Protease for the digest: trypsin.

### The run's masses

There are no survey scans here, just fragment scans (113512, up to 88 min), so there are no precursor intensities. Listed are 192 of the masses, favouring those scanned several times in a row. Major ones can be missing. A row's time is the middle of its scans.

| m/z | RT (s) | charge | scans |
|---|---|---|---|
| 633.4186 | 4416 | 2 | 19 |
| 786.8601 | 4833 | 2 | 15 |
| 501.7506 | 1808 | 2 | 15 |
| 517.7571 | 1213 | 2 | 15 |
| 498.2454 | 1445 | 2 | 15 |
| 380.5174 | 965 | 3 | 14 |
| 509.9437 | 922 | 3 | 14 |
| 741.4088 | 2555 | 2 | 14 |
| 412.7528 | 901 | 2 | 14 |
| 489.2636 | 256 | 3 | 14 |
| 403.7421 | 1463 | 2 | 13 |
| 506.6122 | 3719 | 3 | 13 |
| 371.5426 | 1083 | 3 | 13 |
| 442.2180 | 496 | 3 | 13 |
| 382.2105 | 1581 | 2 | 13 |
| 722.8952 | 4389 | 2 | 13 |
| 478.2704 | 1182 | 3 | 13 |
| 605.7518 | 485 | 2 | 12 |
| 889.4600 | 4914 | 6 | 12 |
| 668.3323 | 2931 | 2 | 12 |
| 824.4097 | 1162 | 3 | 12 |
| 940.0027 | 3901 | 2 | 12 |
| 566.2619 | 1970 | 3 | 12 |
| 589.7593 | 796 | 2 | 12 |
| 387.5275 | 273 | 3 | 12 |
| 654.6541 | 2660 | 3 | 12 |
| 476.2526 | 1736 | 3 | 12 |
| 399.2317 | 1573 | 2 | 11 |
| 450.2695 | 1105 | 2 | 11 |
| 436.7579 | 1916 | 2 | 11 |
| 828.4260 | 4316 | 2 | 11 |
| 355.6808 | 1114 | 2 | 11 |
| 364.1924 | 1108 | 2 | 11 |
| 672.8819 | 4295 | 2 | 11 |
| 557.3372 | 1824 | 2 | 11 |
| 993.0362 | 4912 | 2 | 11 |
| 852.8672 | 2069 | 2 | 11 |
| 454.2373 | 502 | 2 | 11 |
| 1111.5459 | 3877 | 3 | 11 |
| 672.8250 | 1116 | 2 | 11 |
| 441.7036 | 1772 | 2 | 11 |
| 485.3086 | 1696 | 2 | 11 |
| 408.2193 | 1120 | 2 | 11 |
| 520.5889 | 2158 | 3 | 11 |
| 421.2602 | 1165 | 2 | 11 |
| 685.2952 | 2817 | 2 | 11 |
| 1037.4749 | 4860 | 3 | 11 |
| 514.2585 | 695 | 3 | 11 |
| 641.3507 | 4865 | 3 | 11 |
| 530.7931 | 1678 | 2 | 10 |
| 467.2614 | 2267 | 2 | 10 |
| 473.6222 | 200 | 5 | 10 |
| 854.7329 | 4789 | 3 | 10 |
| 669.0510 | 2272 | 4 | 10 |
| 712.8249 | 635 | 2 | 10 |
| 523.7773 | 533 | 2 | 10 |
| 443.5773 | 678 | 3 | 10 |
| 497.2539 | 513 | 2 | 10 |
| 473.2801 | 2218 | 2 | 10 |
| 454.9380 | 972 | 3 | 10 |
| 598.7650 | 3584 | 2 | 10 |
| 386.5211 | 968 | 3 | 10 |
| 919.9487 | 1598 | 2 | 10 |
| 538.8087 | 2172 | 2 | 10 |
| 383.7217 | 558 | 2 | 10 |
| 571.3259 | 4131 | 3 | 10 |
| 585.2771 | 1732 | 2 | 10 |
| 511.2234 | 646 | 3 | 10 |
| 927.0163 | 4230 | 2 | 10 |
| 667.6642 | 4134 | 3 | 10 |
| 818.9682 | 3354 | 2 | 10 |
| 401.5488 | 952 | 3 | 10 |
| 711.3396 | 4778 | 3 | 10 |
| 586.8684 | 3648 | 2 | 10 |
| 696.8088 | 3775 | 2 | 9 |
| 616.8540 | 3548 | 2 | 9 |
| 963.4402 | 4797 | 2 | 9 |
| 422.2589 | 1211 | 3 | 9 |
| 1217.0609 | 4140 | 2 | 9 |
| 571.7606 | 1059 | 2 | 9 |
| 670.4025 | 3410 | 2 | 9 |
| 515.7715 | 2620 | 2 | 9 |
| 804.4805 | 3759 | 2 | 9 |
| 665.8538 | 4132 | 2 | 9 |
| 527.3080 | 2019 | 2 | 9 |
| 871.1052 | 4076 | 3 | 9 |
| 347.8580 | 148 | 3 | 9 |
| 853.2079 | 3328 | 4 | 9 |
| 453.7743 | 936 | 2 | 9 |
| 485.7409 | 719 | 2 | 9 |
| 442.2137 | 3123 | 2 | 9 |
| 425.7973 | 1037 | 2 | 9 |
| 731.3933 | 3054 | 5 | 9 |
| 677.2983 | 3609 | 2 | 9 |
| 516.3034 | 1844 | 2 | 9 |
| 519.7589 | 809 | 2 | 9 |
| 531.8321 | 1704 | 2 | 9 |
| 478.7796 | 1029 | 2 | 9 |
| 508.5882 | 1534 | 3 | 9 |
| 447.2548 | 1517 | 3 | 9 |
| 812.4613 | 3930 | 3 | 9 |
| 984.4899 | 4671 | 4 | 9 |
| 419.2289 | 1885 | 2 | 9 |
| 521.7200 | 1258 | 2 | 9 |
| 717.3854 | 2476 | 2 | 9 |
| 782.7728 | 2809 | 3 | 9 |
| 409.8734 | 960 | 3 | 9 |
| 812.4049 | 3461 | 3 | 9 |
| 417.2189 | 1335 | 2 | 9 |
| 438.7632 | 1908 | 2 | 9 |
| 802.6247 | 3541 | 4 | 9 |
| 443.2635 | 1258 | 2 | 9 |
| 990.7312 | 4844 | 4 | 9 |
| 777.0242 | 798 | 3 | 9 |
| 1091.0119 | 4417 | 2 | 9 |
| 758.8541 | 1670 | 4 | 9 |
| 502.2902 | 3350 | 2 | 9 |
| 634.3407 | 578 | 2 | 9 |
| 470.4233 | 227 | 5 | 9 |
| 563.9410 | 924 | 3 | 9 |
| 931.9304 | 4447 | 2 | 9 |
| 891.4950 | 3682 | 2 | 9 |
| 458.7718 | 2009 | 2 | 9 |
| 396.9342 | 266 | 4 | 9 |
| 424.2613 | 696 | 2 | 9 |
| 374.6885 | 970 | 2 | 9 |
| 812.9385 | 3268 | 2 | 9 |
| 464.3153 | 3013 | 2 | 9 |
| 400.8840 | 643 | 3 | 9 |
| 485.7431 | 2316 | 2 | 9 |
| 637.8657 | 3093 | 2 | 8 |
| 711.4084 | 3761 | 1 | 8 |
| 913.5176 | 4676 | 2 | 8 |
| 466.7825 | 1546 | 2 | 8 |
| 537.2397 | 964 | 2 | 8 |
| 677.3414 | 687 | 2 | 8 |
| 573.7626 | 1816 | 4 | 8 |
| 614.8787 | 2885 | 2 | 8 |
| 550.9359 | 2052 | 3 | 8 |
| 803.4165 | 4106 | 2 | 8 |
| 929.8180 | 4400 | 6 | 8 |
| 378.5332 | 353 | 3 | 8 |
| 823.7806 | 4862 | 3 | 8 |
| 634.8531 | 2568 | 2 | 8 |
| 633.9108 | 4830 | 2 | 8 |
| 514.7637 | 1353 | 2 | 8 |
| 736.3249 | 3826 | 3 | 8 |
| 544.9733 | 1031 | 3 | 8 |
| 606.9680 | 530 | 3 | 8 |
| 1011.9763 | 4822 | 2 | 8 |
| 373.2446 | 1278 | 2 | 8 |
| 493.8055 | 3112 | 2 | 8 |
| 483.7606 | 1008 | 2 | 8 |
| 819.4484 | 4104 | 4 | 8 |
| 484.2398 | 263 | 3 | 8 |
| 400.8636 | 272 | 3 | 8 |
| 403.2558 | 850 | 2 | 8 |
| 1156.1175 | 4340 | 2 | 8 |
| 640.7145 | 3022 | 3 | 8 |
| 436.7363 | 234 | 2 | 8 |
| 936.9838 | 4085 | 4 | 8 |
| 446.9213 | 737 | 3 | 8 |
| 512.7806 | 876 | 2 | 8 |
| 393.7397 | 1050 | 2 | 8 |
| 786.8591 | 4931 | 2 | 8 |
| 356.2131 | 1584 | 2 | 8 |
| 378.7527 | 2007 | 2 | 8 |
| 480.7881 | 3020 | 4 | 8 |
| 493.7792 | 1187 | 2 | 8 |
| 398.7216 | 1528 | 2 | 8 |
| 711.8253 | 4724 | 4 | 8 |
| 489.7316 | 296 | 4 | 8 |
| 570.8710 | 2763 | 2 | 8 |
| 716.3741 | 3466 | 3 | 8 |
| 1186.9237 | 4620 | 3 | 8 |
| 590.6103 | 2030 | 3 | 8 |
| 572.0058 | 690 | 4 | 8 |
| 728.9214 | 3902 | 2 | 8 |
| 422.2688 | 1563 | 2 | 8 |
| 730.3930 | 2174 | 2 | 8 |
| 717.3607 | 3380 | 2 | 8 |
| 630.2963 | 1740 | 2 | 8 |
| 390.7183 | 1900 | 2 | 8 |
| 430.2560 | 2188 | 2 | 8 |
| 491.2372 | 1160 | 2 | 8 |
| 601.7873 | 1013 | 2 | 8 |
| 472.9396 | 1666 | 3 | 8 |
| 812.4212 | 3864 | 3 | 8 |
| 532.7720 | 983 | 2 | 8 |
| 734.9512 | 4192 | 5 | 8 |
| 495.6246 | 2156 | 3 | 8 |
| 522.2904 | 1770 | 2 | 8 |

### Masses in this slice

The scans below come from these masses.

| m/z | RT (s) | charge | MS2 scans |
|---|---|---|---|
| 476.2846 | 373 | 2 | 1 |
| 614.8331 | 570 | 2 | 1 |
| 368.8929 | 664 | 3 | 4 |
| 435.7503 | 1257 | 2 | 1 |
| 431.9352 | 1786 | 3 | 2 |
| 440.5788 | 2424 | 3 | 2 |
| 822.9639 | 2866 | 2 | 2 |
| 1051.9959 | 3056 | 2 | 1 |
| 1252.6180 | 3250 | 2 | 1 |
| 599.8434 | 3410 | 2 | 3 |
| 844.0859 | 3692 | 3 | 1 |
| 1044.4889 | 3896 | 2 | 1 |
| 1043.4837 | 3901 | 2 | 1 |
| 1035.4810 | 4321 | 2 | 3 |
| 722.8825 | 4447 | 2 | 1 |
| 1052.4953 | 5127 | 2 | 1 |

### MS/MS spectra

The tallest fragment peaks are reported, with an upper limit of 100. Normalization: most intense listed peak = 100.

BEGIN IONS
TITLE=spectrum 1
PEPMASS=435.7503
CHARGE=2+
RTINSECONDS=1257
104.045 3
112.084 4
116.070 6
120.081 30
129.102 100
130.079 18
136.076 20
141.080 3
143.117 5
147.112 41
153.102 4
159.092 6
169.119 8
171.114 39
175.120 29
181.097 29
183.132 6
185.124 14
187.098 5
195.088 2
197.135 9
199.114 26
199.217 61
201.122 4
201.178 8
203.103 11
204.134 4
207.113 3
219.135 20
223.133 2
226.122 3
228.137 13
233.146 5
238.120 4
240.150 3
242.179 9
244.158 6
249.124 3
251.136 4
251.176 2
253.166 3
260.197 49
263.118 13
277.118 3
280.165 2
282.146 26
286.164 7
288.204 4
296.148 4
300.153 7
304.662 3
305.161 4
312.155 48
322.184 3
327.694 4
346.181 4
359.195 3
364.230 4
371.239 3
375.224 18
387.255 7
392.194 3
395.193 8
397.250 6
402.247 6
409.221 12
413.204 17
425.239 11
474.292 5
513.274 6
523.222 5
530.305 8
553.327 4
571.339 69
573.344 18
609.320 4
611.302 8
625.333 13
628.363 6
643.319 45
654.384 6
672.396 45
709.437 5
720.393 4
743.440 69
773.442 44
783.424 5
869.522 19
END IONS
Fragment matches: y1-H2O at 129.102 | y5 at 571.339 | y2 at 260.197 | internal PVD at 312.155 | y6 at 672.396 | y7 at 773.442 | y1 at 147.112 | a2 at 171.114 | b2-H2O at 181.097 | b3-H2O at 282.146 | y3 at 375.224 | internal TPVD at 413.204 | internal PVDL at 425.239 | b6 at 611.302 | b3 at 300.153 | y6-H2O at 654.384 | y4 at 474.292 | y5-H2O at 553.327 | y6-H2O++ at 327.694
ID: PTTPVDLK (confident, 99%)

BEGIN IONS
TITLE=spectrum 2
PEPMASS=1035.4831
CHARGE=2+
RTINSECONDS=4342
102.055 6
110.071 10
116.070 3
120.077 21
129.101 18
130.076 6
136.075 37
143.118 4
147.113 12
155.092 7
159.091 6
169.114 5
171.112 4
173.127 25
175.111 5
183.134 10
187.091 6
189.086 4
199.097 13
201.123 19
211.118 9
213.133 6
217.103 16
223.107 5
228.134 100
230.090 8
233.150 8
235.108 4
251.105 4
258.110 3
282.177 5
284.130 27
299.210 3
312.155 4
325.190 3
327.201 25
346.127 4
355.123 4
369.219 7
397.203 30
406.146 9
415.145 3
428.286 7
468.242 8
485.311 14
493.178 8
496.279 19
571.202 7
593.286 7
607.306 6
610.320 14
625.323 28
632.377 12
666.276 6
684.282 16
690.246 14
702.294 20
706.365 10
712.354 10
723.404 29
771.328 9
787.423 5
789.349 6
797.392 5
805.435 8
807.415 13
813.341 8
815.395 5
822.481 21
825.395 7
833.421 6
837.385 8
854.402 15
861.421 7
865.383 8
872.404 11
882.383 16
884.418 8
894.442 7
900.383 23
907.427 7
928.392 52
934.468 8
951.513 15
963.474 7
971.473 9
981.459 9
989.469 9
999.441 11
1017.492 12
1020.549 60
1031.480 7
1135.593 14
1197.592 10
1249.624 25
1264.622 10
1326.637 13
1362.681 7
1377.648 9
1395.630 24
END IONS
Fragment matches: y10 at 1020.549 | Imm-Y at 136.075 | y12++ at 625.323 | y12 at 1249.624 | y2-NH3 at 201.123 | y1-H2O at 129.101 | y5 at 485.311 | b6-H2O at 690.246 | y11 at 1135.593 | y1 at 147.113 | y6 at 632.377 | b3 at 406.146 | y18-NH3++ at 971.473 | b4 at 493.178 | y13 at 1362.681 | y4 at 428.286
ID: [-17.0265]-QMYSQSINDPSGFFGPLAK (confident, 99%)

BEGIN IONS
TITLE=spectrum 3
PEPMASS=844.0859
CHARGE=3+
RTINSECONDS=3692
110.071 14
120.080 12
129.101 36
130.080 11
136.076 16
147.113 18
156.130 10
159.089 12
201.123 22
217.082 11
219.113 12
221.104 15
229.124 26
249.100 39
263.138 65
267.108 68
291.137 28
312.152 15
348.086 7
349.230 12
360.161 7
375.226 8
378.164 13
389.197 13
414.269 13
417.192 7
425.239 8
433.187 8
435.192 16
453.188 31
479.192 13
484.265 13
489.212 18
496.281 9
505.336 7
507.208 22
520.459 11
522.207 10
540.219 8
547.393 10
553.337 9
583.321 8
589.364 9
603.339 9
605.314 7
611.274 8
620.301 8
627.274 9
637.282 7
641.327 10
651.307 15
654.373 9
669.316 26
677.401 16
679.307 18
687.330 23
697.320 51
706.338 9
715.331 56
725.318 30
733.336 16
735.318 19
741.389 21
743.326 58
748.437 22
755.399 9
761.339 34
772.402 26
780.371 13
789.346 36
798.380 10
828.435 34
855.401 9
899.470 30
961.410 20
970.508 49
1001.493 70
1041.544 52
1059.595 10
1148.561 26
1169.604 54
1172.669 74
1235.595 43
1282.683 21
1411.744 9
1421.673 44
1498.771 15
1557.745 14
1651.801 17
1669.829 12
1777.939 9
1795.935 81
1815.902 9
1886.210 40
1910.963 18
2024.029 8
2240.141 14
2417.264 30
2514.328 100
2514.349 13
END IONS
Fragment matches: y18 at 1795.935 | a2 at 263.138 | y12 at 1169.604 | y11 at 1041.544 | y10 at 970.508 | y8 at 828.435 | y9 at 899.470 | b2 at 291.137 | b4 at 507.208 | y13 at 1282.683 | y7 at 741.389 | b6 at 735.318 | y19 at 1910.963 | Imm-Y at 136.076 | y15 at 1498.771 | Imm-H at 110.071 | y22 at 2240.141 | b3 at 378.164 | y4 at 484.265 | y6 at 654.373 | y18-H2O at 1777.939 | y14 at 1411.744 | y5 at 583.321 | b5 at 620.301 | y20 at 2024.029 | b3-H2O at 360.161
ID: [+26.0157]-TYSELDPSLSEIQAAASSAVTAHR (probable, 85%)

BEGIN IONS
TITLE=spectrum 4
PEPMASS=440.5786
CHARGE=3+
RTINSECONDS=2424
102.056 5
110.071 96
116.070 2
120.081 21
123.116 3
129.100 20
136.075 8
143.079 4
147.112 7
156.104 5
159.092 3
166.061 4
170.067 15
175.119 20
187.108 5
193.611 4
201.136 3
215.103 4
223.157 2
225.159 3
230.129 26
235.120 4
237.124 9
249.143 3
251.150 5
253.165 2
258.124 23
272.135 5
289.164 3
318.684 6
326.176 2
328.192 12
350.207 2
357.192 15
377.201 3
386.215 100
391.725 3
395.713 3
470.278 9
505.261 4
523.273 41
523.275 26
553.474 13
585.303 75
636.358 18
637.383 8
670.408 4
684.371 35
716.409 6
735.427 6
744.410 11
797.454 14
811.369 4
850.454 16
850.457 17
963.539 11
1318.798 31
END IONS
Fragment matches: nothing assigned
ID: none found

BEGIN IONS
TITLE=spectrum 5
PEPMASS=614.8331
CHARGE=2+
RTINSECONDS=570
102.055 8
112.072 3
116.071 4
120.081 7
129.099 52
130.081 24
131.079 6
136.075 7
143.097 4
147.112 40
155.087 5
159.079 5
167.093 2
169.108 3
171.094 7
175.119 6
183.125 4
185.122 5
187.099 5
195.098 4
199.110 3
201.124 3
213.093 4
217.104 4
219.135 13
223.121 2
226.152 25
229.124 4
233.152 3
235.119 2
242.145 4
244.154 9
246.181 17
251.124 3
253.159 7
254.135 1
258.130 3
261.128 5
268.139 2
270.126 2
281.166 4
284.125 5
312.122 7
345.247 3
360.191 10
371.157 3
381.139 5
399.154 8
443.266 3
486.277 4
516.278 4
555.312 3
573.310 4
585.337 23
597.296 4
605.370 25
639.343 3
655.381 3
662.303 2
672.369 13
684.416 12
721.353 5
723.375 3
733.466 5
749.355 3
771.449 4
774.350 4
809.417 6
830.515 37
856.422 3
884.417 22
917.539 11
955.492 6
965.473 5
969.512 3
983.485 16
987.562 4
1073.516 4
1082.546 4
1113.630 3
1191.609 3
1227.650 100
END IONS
Fragment matches: y1 at 147.112 | y7 at 830.515 | y5 at 605.370 | internal PKPYV at 585.337 | b8 at 884.417 | y2 at 246.181 | b9 at 983.485 | y8 at 917.539 | internal PYV at 360.191 | Imm-E at 102.055 | b4 at 399.154 | Imm-Y at 136.075 | b3 at 312.122 | a9 at 955.492 | b9-H2O at 965.473 | a3 at 284.125 | b7 at 721.353 | y6 at 733.466 | b4-H2O at 381.139 | y9-NH3++ at 486.277 | b10 at 1082.546 | a8 at 856.422 | a4 at 371.157 | y3 at 345.247
ID: [-17.0265]-QEASPKPYVVK (confident, 99%)

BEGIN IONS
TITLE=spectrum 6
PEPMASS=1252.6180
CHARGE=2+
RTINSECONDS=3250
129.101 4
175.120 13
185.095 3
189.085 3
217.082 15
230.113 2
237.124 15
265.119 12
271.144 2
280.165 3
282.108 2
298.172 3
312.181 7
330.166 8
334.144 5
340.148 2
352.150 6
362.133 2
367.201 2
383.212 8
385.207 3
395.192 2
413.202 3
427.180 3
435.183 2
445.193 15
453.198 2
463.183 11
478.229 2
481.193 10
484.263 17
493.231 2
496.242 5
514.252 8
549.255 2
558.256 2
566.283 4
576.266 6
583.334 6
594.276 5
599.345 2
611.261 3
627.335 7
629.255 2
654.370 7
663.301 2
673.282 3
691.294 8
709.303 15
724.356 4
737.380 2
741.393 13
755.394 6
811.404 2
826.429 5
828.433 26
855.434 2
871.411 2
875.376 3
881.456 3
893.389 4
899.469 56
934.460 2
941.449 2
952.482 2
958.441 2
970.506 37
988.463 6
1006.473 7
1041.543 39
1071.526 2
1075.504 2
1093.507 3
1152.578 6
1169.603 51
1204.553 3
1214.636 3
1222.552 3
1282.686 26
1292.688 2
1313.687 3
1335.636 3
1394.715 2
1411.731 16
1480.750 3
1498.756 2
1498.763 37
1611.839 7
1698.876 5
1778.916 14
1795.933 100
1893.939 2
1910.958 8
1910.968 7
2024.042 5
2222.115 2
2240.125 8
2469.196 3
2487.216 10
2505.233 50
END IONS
Relative to scan 3, the neutral mass is about 26.01 Da lighter. The peaks in common include scan 3's y12, y13, y14, y15, y18, y19, y20 and y22. Moved by the same mass: that scan's b2 to 265.119, b3 to 352.150, b4 to 481.193, b5 to 594.276, b6 to 709.303.
Fragment matches: y18 at 1795.933 | y9 at 899.469 | y12 at 1169.603 | y11 at 1041.543 | y15 at 1498.763 | y10 at 970.506 | y8 at 828.433 | y13 at 1282.686 | y4 at 484.263 | y14 at 1411.731 | internal SELD at 445.193 | a2 at 237.124 | b6 at 709.303 | internal SE at 217.082 | y18-NH3 at 1778.916 | y1 at 175.120 | b2 at 265.119 | b4-H2O at 463.183 | b4 at 481.193 | internal PSLSE at 514.252 | b6-H2O at 691.294 | y3 at 383.212 | y19 at 1910.958 | internal SEL at 330.166 | y22 at 2240.125 | y2 at 312.181 | internal PSLSEI at 627.335 | y16 at 1611.839 | y6 at 654.370 | b9 at 1006.473 | y12-NH3 at 1152.578 | y5 at 583.334 | b3 at 352.150 | b9-H2O at 988.463 | b5-H2O at 576.266 | y17 at 1698.876 | y20 at 2024.042 | b5 at 594.276 | b8 at 893.389 | a5 at 566.283 | b10 at 1093.507 | b11 at 1222.552 | internal PSLS at 385.207 | b8-H2O at 875.376 | y9-H2O at 881.456 | b12 at 1335.636 | y15-H2O at 1480.750 | internal LDPS at 413.202 | y19-NH3 at 1893.939 | internal AAS at 230.113 | y22-H2O at 2222.115 | a4 at 453.198 | y8-NH3 at 811.404 | y14-NH3 at 1394.715 | b10-H2O at 1075.504 | internal YSEL at 493.231
ID: TYSELDPSLSEIQAAASSAVTAHR (confident, 99%)

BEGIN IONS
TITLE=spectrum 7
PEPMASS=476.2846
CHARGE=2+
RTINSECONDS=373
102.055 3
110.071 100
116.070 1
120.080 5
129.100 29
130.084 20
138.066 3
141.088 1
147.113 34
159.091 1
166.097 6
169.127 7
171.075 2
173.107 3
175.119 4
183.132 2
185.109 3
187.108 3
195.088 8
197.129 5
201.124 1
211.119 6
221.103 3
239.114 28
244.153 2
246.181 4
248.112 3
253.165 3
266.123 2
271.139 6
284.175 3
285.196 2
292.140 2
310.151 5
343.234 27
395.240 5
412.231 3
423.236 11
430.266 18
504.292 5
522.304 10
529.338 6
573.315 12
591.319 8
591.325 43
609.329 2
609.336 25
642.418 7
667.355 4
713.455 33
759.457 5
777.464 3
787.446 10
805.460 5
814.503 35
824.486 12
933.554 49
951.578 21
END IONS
Fragment matches: Imm-H at 110.071 | b6-H2O at 591.325 | y8 at 814.503 | y1 at 147.113 | y7 at 713.455 | b2 at 239.114 | y3 at 343.234 | b6 at 609.336 | y1-NH3 at 130.084 | y4 at 430.266 | b4 at 423.236 | b5 at 522.304 | b8-H2O at 787.446 | y6 at 642.418 | y5 at 529.338 | a2 at 211.119 | b3 at 310.151 | internal PV at 197.129 | b8 at 805.460 | a4 at 395.240 | b5-H2O at 504.292 | y2 at 246.181 | b2-H2O at 221.103 | a8 at 777.464 | internal VS at 187.108 | b3-H2O at 292.140
ID: HTAIVSPVK (confident, 99%)

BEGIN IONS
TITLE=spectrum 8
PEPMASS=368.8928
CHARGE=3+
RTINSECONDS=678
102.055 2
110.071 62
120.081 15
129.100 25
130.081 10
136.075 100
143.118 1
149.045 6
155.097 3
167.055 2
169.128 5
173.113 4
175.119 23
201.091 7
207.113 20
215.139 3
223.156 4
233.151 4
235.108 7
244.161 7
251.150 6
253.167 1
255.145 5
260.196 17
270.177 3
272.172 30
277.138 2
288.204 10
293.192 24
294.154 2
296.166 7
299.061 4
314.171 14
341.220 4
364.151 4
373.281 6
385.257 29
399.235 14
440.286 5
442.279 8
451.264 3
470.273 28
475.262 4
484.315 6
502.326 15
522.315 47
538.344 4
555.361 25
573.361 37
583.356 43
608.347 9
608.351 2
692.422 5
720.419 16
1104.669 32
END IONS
Fragment matches: Imm-H at 110.071 | y4 at 522.315 | b5 at 583.356 | precursor at 1104.669 | y2 at 272.172 | y3 at 385.257 | b4 at 470.273 | a5 at 555.361 | y1 at 175.119 | b6 at 720.419 | b3 at 399.235 | internal IEA at 314.171 | a4 at 442.279 | y2-NH3 at 255.145 | a6 at 692.422 | Imm-E at 102.055 | b2-NH3 at 253.167
ID: RIEALHLPR (confident, 99%)

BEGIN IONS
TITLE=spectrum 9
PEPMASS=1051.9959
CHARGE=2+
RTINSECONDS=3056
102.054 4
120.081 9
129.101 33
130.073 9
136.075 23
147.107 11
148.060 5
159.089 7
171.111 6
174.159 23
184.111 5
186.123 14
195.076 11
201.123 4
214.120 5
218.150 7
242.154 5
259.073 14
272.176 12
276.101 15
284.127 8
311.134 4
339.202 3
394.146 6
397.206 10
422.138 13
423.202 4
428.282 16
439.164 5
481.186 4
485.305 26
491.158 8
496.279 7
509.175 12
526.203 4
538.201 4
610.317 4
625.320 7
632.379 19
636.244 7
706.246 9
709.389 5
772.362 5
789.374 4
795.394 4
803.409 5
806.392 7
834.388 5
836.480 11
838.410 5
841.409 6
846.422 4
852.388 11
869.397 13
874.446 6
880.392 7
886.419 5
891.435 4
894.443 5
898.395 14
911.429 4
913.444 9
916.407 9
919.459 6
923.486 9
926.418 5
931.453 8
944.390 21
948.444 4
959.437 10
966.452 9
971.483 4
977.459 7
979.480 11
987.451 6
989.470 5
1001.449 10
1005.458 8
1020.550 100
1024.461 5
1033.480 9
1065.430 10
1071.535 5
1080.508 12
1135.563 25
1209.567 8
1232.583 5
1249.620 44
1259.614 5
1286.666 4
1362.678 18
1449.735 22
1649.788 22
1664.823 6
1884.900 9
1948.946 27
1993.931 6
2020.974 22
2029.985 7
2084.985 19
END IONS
Against scan 2, this peptide measures about 33.03 Da heavier. Recurring here: that scan's y4, y5, y6, y10, y12 and y12++. Shifted by that mass: that scan's b3 to 439.164, b4 to 526.203.
Fragment matches: y10 at 1020.550 | y12 at 1249.620 | y1-H2O at 129.101 | y5 at 485.305 | y11 at 1135.563 | Imm-Y at 136.075 | y14 at 1449.735 | y6 at 632.379 | y4 at 428.282 | b2 at 276.101 | b2-NH3 at 259.073 | b3-NH3 at 422.138 | b4-NH3 at 509.175 | y8 at 836.480 | b9-H2O at 1065.430 | y9 at 923.486 | Imm-F at 120.081 | y2 at 218.150 | b5-H2O at 636.244 | y12++ at 625.320 | y16 at 1664.823 | b3 at 439.164 | y12-NH3 at 1232.583 | b4 at 526.203 | y2-NH3 at 201.123 | internal GPLA at 339.202
ID: QM[+15.9949]YSQSINDPSGFFGPLAK (confident, 99%)

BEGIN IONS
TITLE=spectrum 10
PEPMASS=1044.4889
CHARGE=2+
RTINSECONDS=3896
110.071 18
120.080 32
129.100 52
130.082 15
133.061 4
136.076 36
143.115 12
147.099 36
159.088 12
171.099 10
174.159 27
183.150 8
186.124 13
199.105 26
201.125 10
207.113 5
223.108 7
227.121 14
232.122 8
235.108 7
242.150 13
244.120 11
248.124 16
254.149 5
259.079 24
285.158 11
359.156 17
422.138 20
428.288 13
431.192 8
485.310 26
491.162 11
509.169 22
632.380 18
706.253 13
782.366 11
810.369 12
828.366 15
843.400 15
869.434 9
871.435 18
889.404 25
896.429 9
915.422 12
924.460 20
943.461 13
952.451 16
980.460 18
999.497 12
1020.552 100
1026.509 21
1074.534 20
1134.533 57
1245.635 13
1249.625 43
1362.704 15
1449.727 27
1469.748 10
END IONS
Against scan 9, this peptide measures about 15.01 Da lighter. Shared peaks include scan 9's y4, y5, y6, y10, y12 and y14.
Fragment matches: y10 at 1020.552 | y12 at 1249.625 | Imm-Y at 136.076 | Imm-F at 120.080 | y14 at 1449.727 | y5 at 485.310 | y6 at 632.380 | y13 at 1362.704 | y4 at 428.288 | y2-NH3 at 201.125
ID: Q[+0.9840]MYSQSINDPSGFFGPLAK (likely, 70%); else QMYSQ[+0.9840]SINDPSGFFGPLAK (unlikely, 15%)

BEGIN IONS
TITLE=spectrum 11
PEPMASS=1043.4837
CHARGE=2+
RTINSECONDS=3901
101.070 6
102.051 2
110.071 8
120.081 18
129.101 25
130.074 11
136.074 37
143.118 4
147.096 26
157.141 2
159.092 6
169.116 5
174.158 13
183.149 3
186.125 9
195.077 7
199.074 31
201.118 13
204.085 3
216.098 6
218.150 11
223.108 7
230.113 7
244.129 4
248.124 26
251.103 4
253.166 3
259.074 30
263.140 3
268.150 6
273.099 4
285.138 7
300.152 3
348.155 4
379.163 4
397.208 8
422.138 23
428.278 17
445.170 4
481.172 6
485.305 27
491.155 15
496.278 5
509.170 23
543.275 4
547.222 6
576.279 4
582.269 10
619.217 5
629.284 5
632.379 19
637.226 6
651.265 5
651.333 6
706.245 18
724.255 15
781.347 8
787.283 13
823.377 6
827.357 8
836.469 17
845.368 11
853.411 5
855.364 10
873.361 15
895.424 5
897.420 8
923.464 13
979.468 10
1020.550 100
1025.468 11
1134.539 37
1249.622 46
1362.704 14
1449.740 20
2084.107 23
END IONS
Compared with scan 2, this peptide measures about 16.00 Da heavier. The peaks in common include scan 2's y5, y6, y10, y12 and y13. Shifted by that mass: that scan's b3 to 422.138, b4 to 509.170.
Fragment matches: y10 at 1020.550 | y12 at 1249.622 | Imm-Y at 136.074 | b2 at 259.074 | y5 at 485.305 | y1-H2O at 129.101 | b3 at 422.138 | b4 at 509.170 | y14 at 1449.740 | y6 at 632.379 | b6-H2O at 706.245 | Imm-F at 120.081 | y8 at 836.469 | b4-H2O at 491.155 | b6 at 724.255 | y13 at 1362.704 | y2 at 218.150 | b2-CH4SO at 195.077 | internal YS-CO at 223.108 | internal SQ at 216.098 | Imm-Q at 101.070 | a4 at 481.172 | b5 at 637.226 | b5-H2O at 619.217 | internal YSQ at 379.163 | b4-CH4SO at 445.170 | internal YS at 251.103
ID: [-17.0265]-QM[+15.9949]YSQSINDPSGFFGPLAK (confident, 99%)

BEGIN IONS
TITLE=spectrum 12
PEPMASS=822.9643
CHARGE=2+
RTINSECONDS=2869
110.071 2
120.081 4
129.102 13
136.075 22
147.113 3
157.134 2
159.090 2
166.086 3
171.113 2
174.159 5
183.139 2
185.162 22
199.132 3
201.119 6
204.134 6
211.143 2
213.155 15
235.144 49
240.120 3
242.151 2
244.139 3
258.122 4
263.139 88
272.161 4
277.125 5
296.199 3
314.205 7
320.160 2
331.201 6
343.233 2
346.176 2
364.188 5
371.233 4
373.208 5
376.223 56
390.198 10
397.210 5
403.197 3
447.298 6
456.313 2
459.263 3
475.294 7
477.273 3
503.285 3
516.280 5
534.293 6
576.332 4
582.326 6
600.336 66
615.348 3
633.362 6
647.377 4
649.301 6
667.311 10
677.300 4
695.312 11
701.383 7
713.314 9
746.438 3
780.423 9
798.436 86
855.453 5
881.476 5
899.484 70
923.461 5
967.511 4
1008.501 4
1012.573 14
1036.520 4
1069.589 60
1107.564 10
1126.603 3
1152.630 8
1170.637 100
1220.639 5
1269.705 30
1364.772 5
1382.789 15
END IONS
Fragment matches: y12 at 1170.637 | b2 at 263.139 | y8 at 798.436 | y9 at 899.484 | y6 at 600.336 | y11 at 1069.589 | b3 at 376.223 | a2 at 235.144 | y13 at 1269.705 | Imm-Y at 136.075 | y14 at 1382.789 | y10 at 1012.573 | y1-H2O at 129.102 | y4 at 390.198 | y8-H2O at 780.423 | y12-H2O at 1152.630 | b4 at 475.294 | y7 at 701.383 | internal LVT at 314.205 | y6-H2O at 582.326 | a4 at 447.298 | y2 at 204.134 | b6 at 633.362 | internal TPTP at 397.210 | y14-H2O at 1364.772 | internal TGIT at 373.208 | y9-H2O at 881.476 | internal TGI at 272.161 | y1 at 147.113 | internal LVT-H2O at 296.199 | b7 at 746.438 | y5 at 503.285 | b6-H2O at 615.348 | internal GI at 171.113 | internal PL at 211.143
ID: YVLVTGITPTPLGEGK (confident, 99%)

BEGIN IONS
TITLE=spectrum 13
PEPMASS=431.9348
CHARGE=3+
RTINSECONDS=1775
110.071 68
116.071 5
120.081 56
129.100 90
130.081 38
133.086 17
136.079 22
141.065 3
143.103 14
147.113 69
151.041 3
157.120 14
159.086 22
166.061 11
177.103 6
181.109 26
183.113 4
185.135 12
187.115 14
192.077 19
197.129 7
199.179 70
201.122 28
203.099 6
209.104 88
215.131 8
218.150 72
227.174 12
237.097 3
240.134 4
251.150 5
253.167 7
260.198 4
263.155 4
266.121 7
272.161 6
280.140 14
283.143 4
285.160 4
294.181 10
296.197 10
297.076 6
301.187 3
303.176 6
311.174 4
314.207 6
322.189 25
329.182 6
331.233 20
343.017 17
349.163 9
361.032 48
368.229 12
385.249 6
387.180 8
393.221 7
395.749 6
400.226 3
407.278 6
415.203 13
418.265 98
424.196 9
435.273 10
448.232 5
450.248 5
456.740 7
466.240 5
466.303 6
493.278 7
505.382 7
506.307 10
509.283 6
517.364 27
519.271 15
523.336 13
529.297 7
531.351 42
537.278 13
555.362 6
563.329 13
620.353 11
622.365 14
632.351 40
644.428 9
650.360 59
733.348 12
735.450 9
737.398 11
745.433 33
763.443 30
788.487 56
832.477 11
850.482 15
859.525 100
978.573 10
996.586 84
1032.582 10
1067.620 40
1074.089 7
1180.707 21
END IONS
Fragment matches: y9 at 859.525 | y4 at 418.265 | internal AH at 209.104 | y10 at 996.586 | y2 at 218.150 | a2 at 199.179 | y1 at 147.113 | Imm-H at 110.071 | b7 at 650.360 | y8 at 788.487 | y5 at 531.351 | y11 at 1067.620 | b7-H2O at 632.351 | b8-H2O at 745.433 | b8 at 763.443 | y2-NH3 at 201.122 | internal AH-CO at 181.109 | internal IAH at 322.189 | y12 at 1180.707 | y3 at 331.233 | internal AHA at 280.140 | a7 at 622.365 | b6 at 563.329 | b2 at 227.174 | b5 at 506.307 | y10-H2O at 978.573 | b4 at 435.273 | a8 at 735.450 | y6 at 644.428 | internal IAHA at 393.221 | a4 at 407.278 | internal AGSL at 329.182 | internal SLA at 272.161 | y3-NH3 at 314.207
ID: LIAHAGSLISLAK (confident, 99%)

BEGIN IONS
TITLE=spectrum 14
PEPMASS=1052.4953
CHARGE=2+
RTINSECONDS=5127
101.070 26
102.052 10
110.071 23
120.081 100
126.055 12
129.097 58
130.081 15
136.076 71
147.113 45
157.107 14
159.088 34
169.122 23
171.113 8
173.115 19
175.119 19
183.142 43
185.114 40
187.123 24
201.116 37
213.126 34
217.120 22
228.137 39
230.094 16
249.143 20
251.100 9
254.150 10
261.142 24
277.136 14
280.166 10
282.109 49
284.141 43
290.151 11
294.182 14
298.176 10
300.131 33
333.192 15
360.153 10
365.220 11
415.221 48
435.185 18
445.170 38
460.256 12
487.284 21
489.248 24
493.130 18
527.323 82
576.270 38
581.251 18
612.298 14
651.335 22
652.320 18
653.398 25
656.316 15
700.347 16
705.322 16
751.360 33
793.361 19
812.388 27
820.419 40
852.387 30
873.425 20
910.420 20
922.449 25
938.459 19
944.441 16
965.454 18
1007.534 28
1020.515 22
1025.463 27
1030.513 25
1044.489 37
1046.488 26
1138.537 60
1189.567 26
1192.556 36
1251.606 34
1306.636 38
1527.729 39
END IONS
Fragment matches: Imm-F at 120.081 | Imm-Y at 136.076 | y10 at 1138.537 | b3-H2O at 282.109 | y1 at 147.113 | y13 at 1527.729 | b5 at 576.270 | b4-H2O at 445.170 | y11 at 1251.606 | b7 at 852.387 | y14-NH3++ at 812.388 | y8 at 910.420 | b8 at 965.454 | y6 at 652.320 | b6-H2O at 705.322 | y3 at 365.220
ID: DPSYLFEILDEEEASFAK as its M+1 isotope (probable, 90%)

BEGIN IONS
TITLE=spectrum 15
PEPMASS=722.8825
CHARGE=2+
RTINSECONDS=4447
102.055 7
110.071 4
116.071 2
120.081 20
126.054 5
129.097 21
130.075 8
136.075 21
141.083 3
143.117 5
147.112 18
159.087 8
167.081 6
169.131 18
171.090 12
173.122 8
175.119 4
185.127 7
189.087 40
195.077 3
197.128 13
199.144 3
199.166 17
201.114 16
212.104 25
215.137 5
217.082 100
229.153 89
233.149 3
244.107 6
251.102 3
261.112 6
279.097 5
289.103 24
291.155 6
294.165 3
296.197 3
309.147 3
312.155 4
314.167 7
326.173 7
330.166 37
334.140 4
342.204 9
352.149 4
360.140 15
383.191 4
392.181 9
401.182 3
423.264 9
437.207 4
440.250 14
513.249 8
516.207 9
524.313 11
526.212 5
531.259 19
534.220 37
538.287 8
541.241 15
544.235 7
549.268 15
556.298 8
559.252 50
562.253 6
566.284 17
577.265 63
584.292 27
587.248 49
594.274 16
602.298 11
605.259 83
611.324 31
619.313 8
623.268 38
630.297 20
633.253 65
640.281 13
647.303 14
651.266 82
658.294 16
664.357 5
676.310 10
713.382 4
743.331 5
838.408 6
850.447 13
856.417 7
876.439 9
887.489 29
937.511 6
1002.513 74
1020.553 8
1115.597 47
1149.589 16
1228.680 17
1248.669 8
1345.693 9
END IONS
Fragment matches: b2 at 217.082 | y8 at 1002.513 | y9 at 1115.597 | a2 at 189.087 | b3 at 330.166 | y7 at 887.489 | Imm-Y at 136.075 | y1 at 147.112 | y10 at 1228.680 | y4 at 524.313 | y3 at 423.264 | internal LLD at 342.204 | internal LDY at 392.181 | Imm-E at 102.055 | b3-H2O at 312.155 | internal STY at 352.149 | internal STY-H2O at 334.140
ID: SELLDYLSTYIK (confident, 99%)
Probably mixed in: VPVEGIWADIFAK, charge 2, m/z 722.89; its peaks: b2 at 197.128 | b3 at 296.197 | y7 at 850.447 | y9 at 1020.553 | y10 at 1149.589 | y11 at 1248.669

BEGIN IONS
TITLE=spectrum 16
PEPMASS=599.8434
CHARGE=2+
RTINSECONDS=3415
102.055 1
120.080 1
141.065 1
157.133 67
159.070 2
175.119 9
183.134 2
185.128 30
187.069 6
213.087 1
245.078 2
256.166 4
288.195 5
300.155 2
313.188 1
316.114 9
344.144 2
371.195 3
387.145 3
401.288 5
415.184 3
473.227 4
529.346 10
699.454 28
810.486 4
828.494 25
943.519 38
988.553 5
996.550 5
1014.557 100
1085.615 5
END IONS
Fragment matches: y9 at 1014.557 | a2 at 157.133 | y8 at 943.519 | b2 at 185.128 | y6 at 699.454 | y7 at 828.494 | y4 at 529.346 | internal ADE at 316.114 | y1 at 175.119 | internal AD at 187.069 | y3 at 401.288 | y9-H2O at 996.550 | b3 at 256.166 | y7-H2O at 810.486 | internal ADEV at 415.184 | b4 at 371.195 | internal DE at 245.078 | internal IAD at 300.155 | internal DEV at 344.144 | internal AQI at 313.188 | Imm-E at 102.055
ID: AIADEVAQILR (confident, 99%)

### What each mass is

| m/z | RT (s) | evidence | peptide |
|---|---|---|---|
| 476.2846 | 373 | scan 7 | HTAIVSPVK |
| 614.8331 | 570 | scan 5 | [-17.0265]-QEASPKPYVVK |
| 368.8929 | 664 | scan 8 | RIEALHLPR |
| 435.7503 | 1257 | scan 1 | PTTPVDLK |
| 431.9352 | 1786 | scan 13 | LIAHAGSLISLAK |
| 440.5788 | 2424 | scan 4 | not assigned |
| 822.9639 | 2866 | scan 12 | YVLVTGITPTPLGEGK |
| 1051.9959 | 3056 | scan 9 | QM[+15.9949]YSQSINDPSGFFGPLAK |
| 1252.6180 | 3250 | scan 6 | TYSELDPSLSEIQAAASSAVTAHR |
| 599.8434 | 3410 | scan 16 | AIADEVAQILR |
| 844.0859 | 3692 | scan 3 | [+26.0157]-TYSELDPSLSEIQAAASSAVTAHR |
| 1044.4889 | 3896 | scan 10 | Q[+0.9840]MYSQSINDPSGFFGPLAK (uncertain) |
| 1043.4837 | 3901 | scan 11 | [-17.0265]-QM[+15.9949]YSQSINDPSGFFGPLAK |
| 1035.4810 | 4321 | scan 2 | [-17.0265]-QMYSQSINDPSGFFGPLAK |
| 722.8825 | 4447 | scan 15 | SELLDYLSTYIK |
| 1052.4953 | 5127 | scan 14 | DPSYLFEILDEEEASFAK as its M+1 isotope |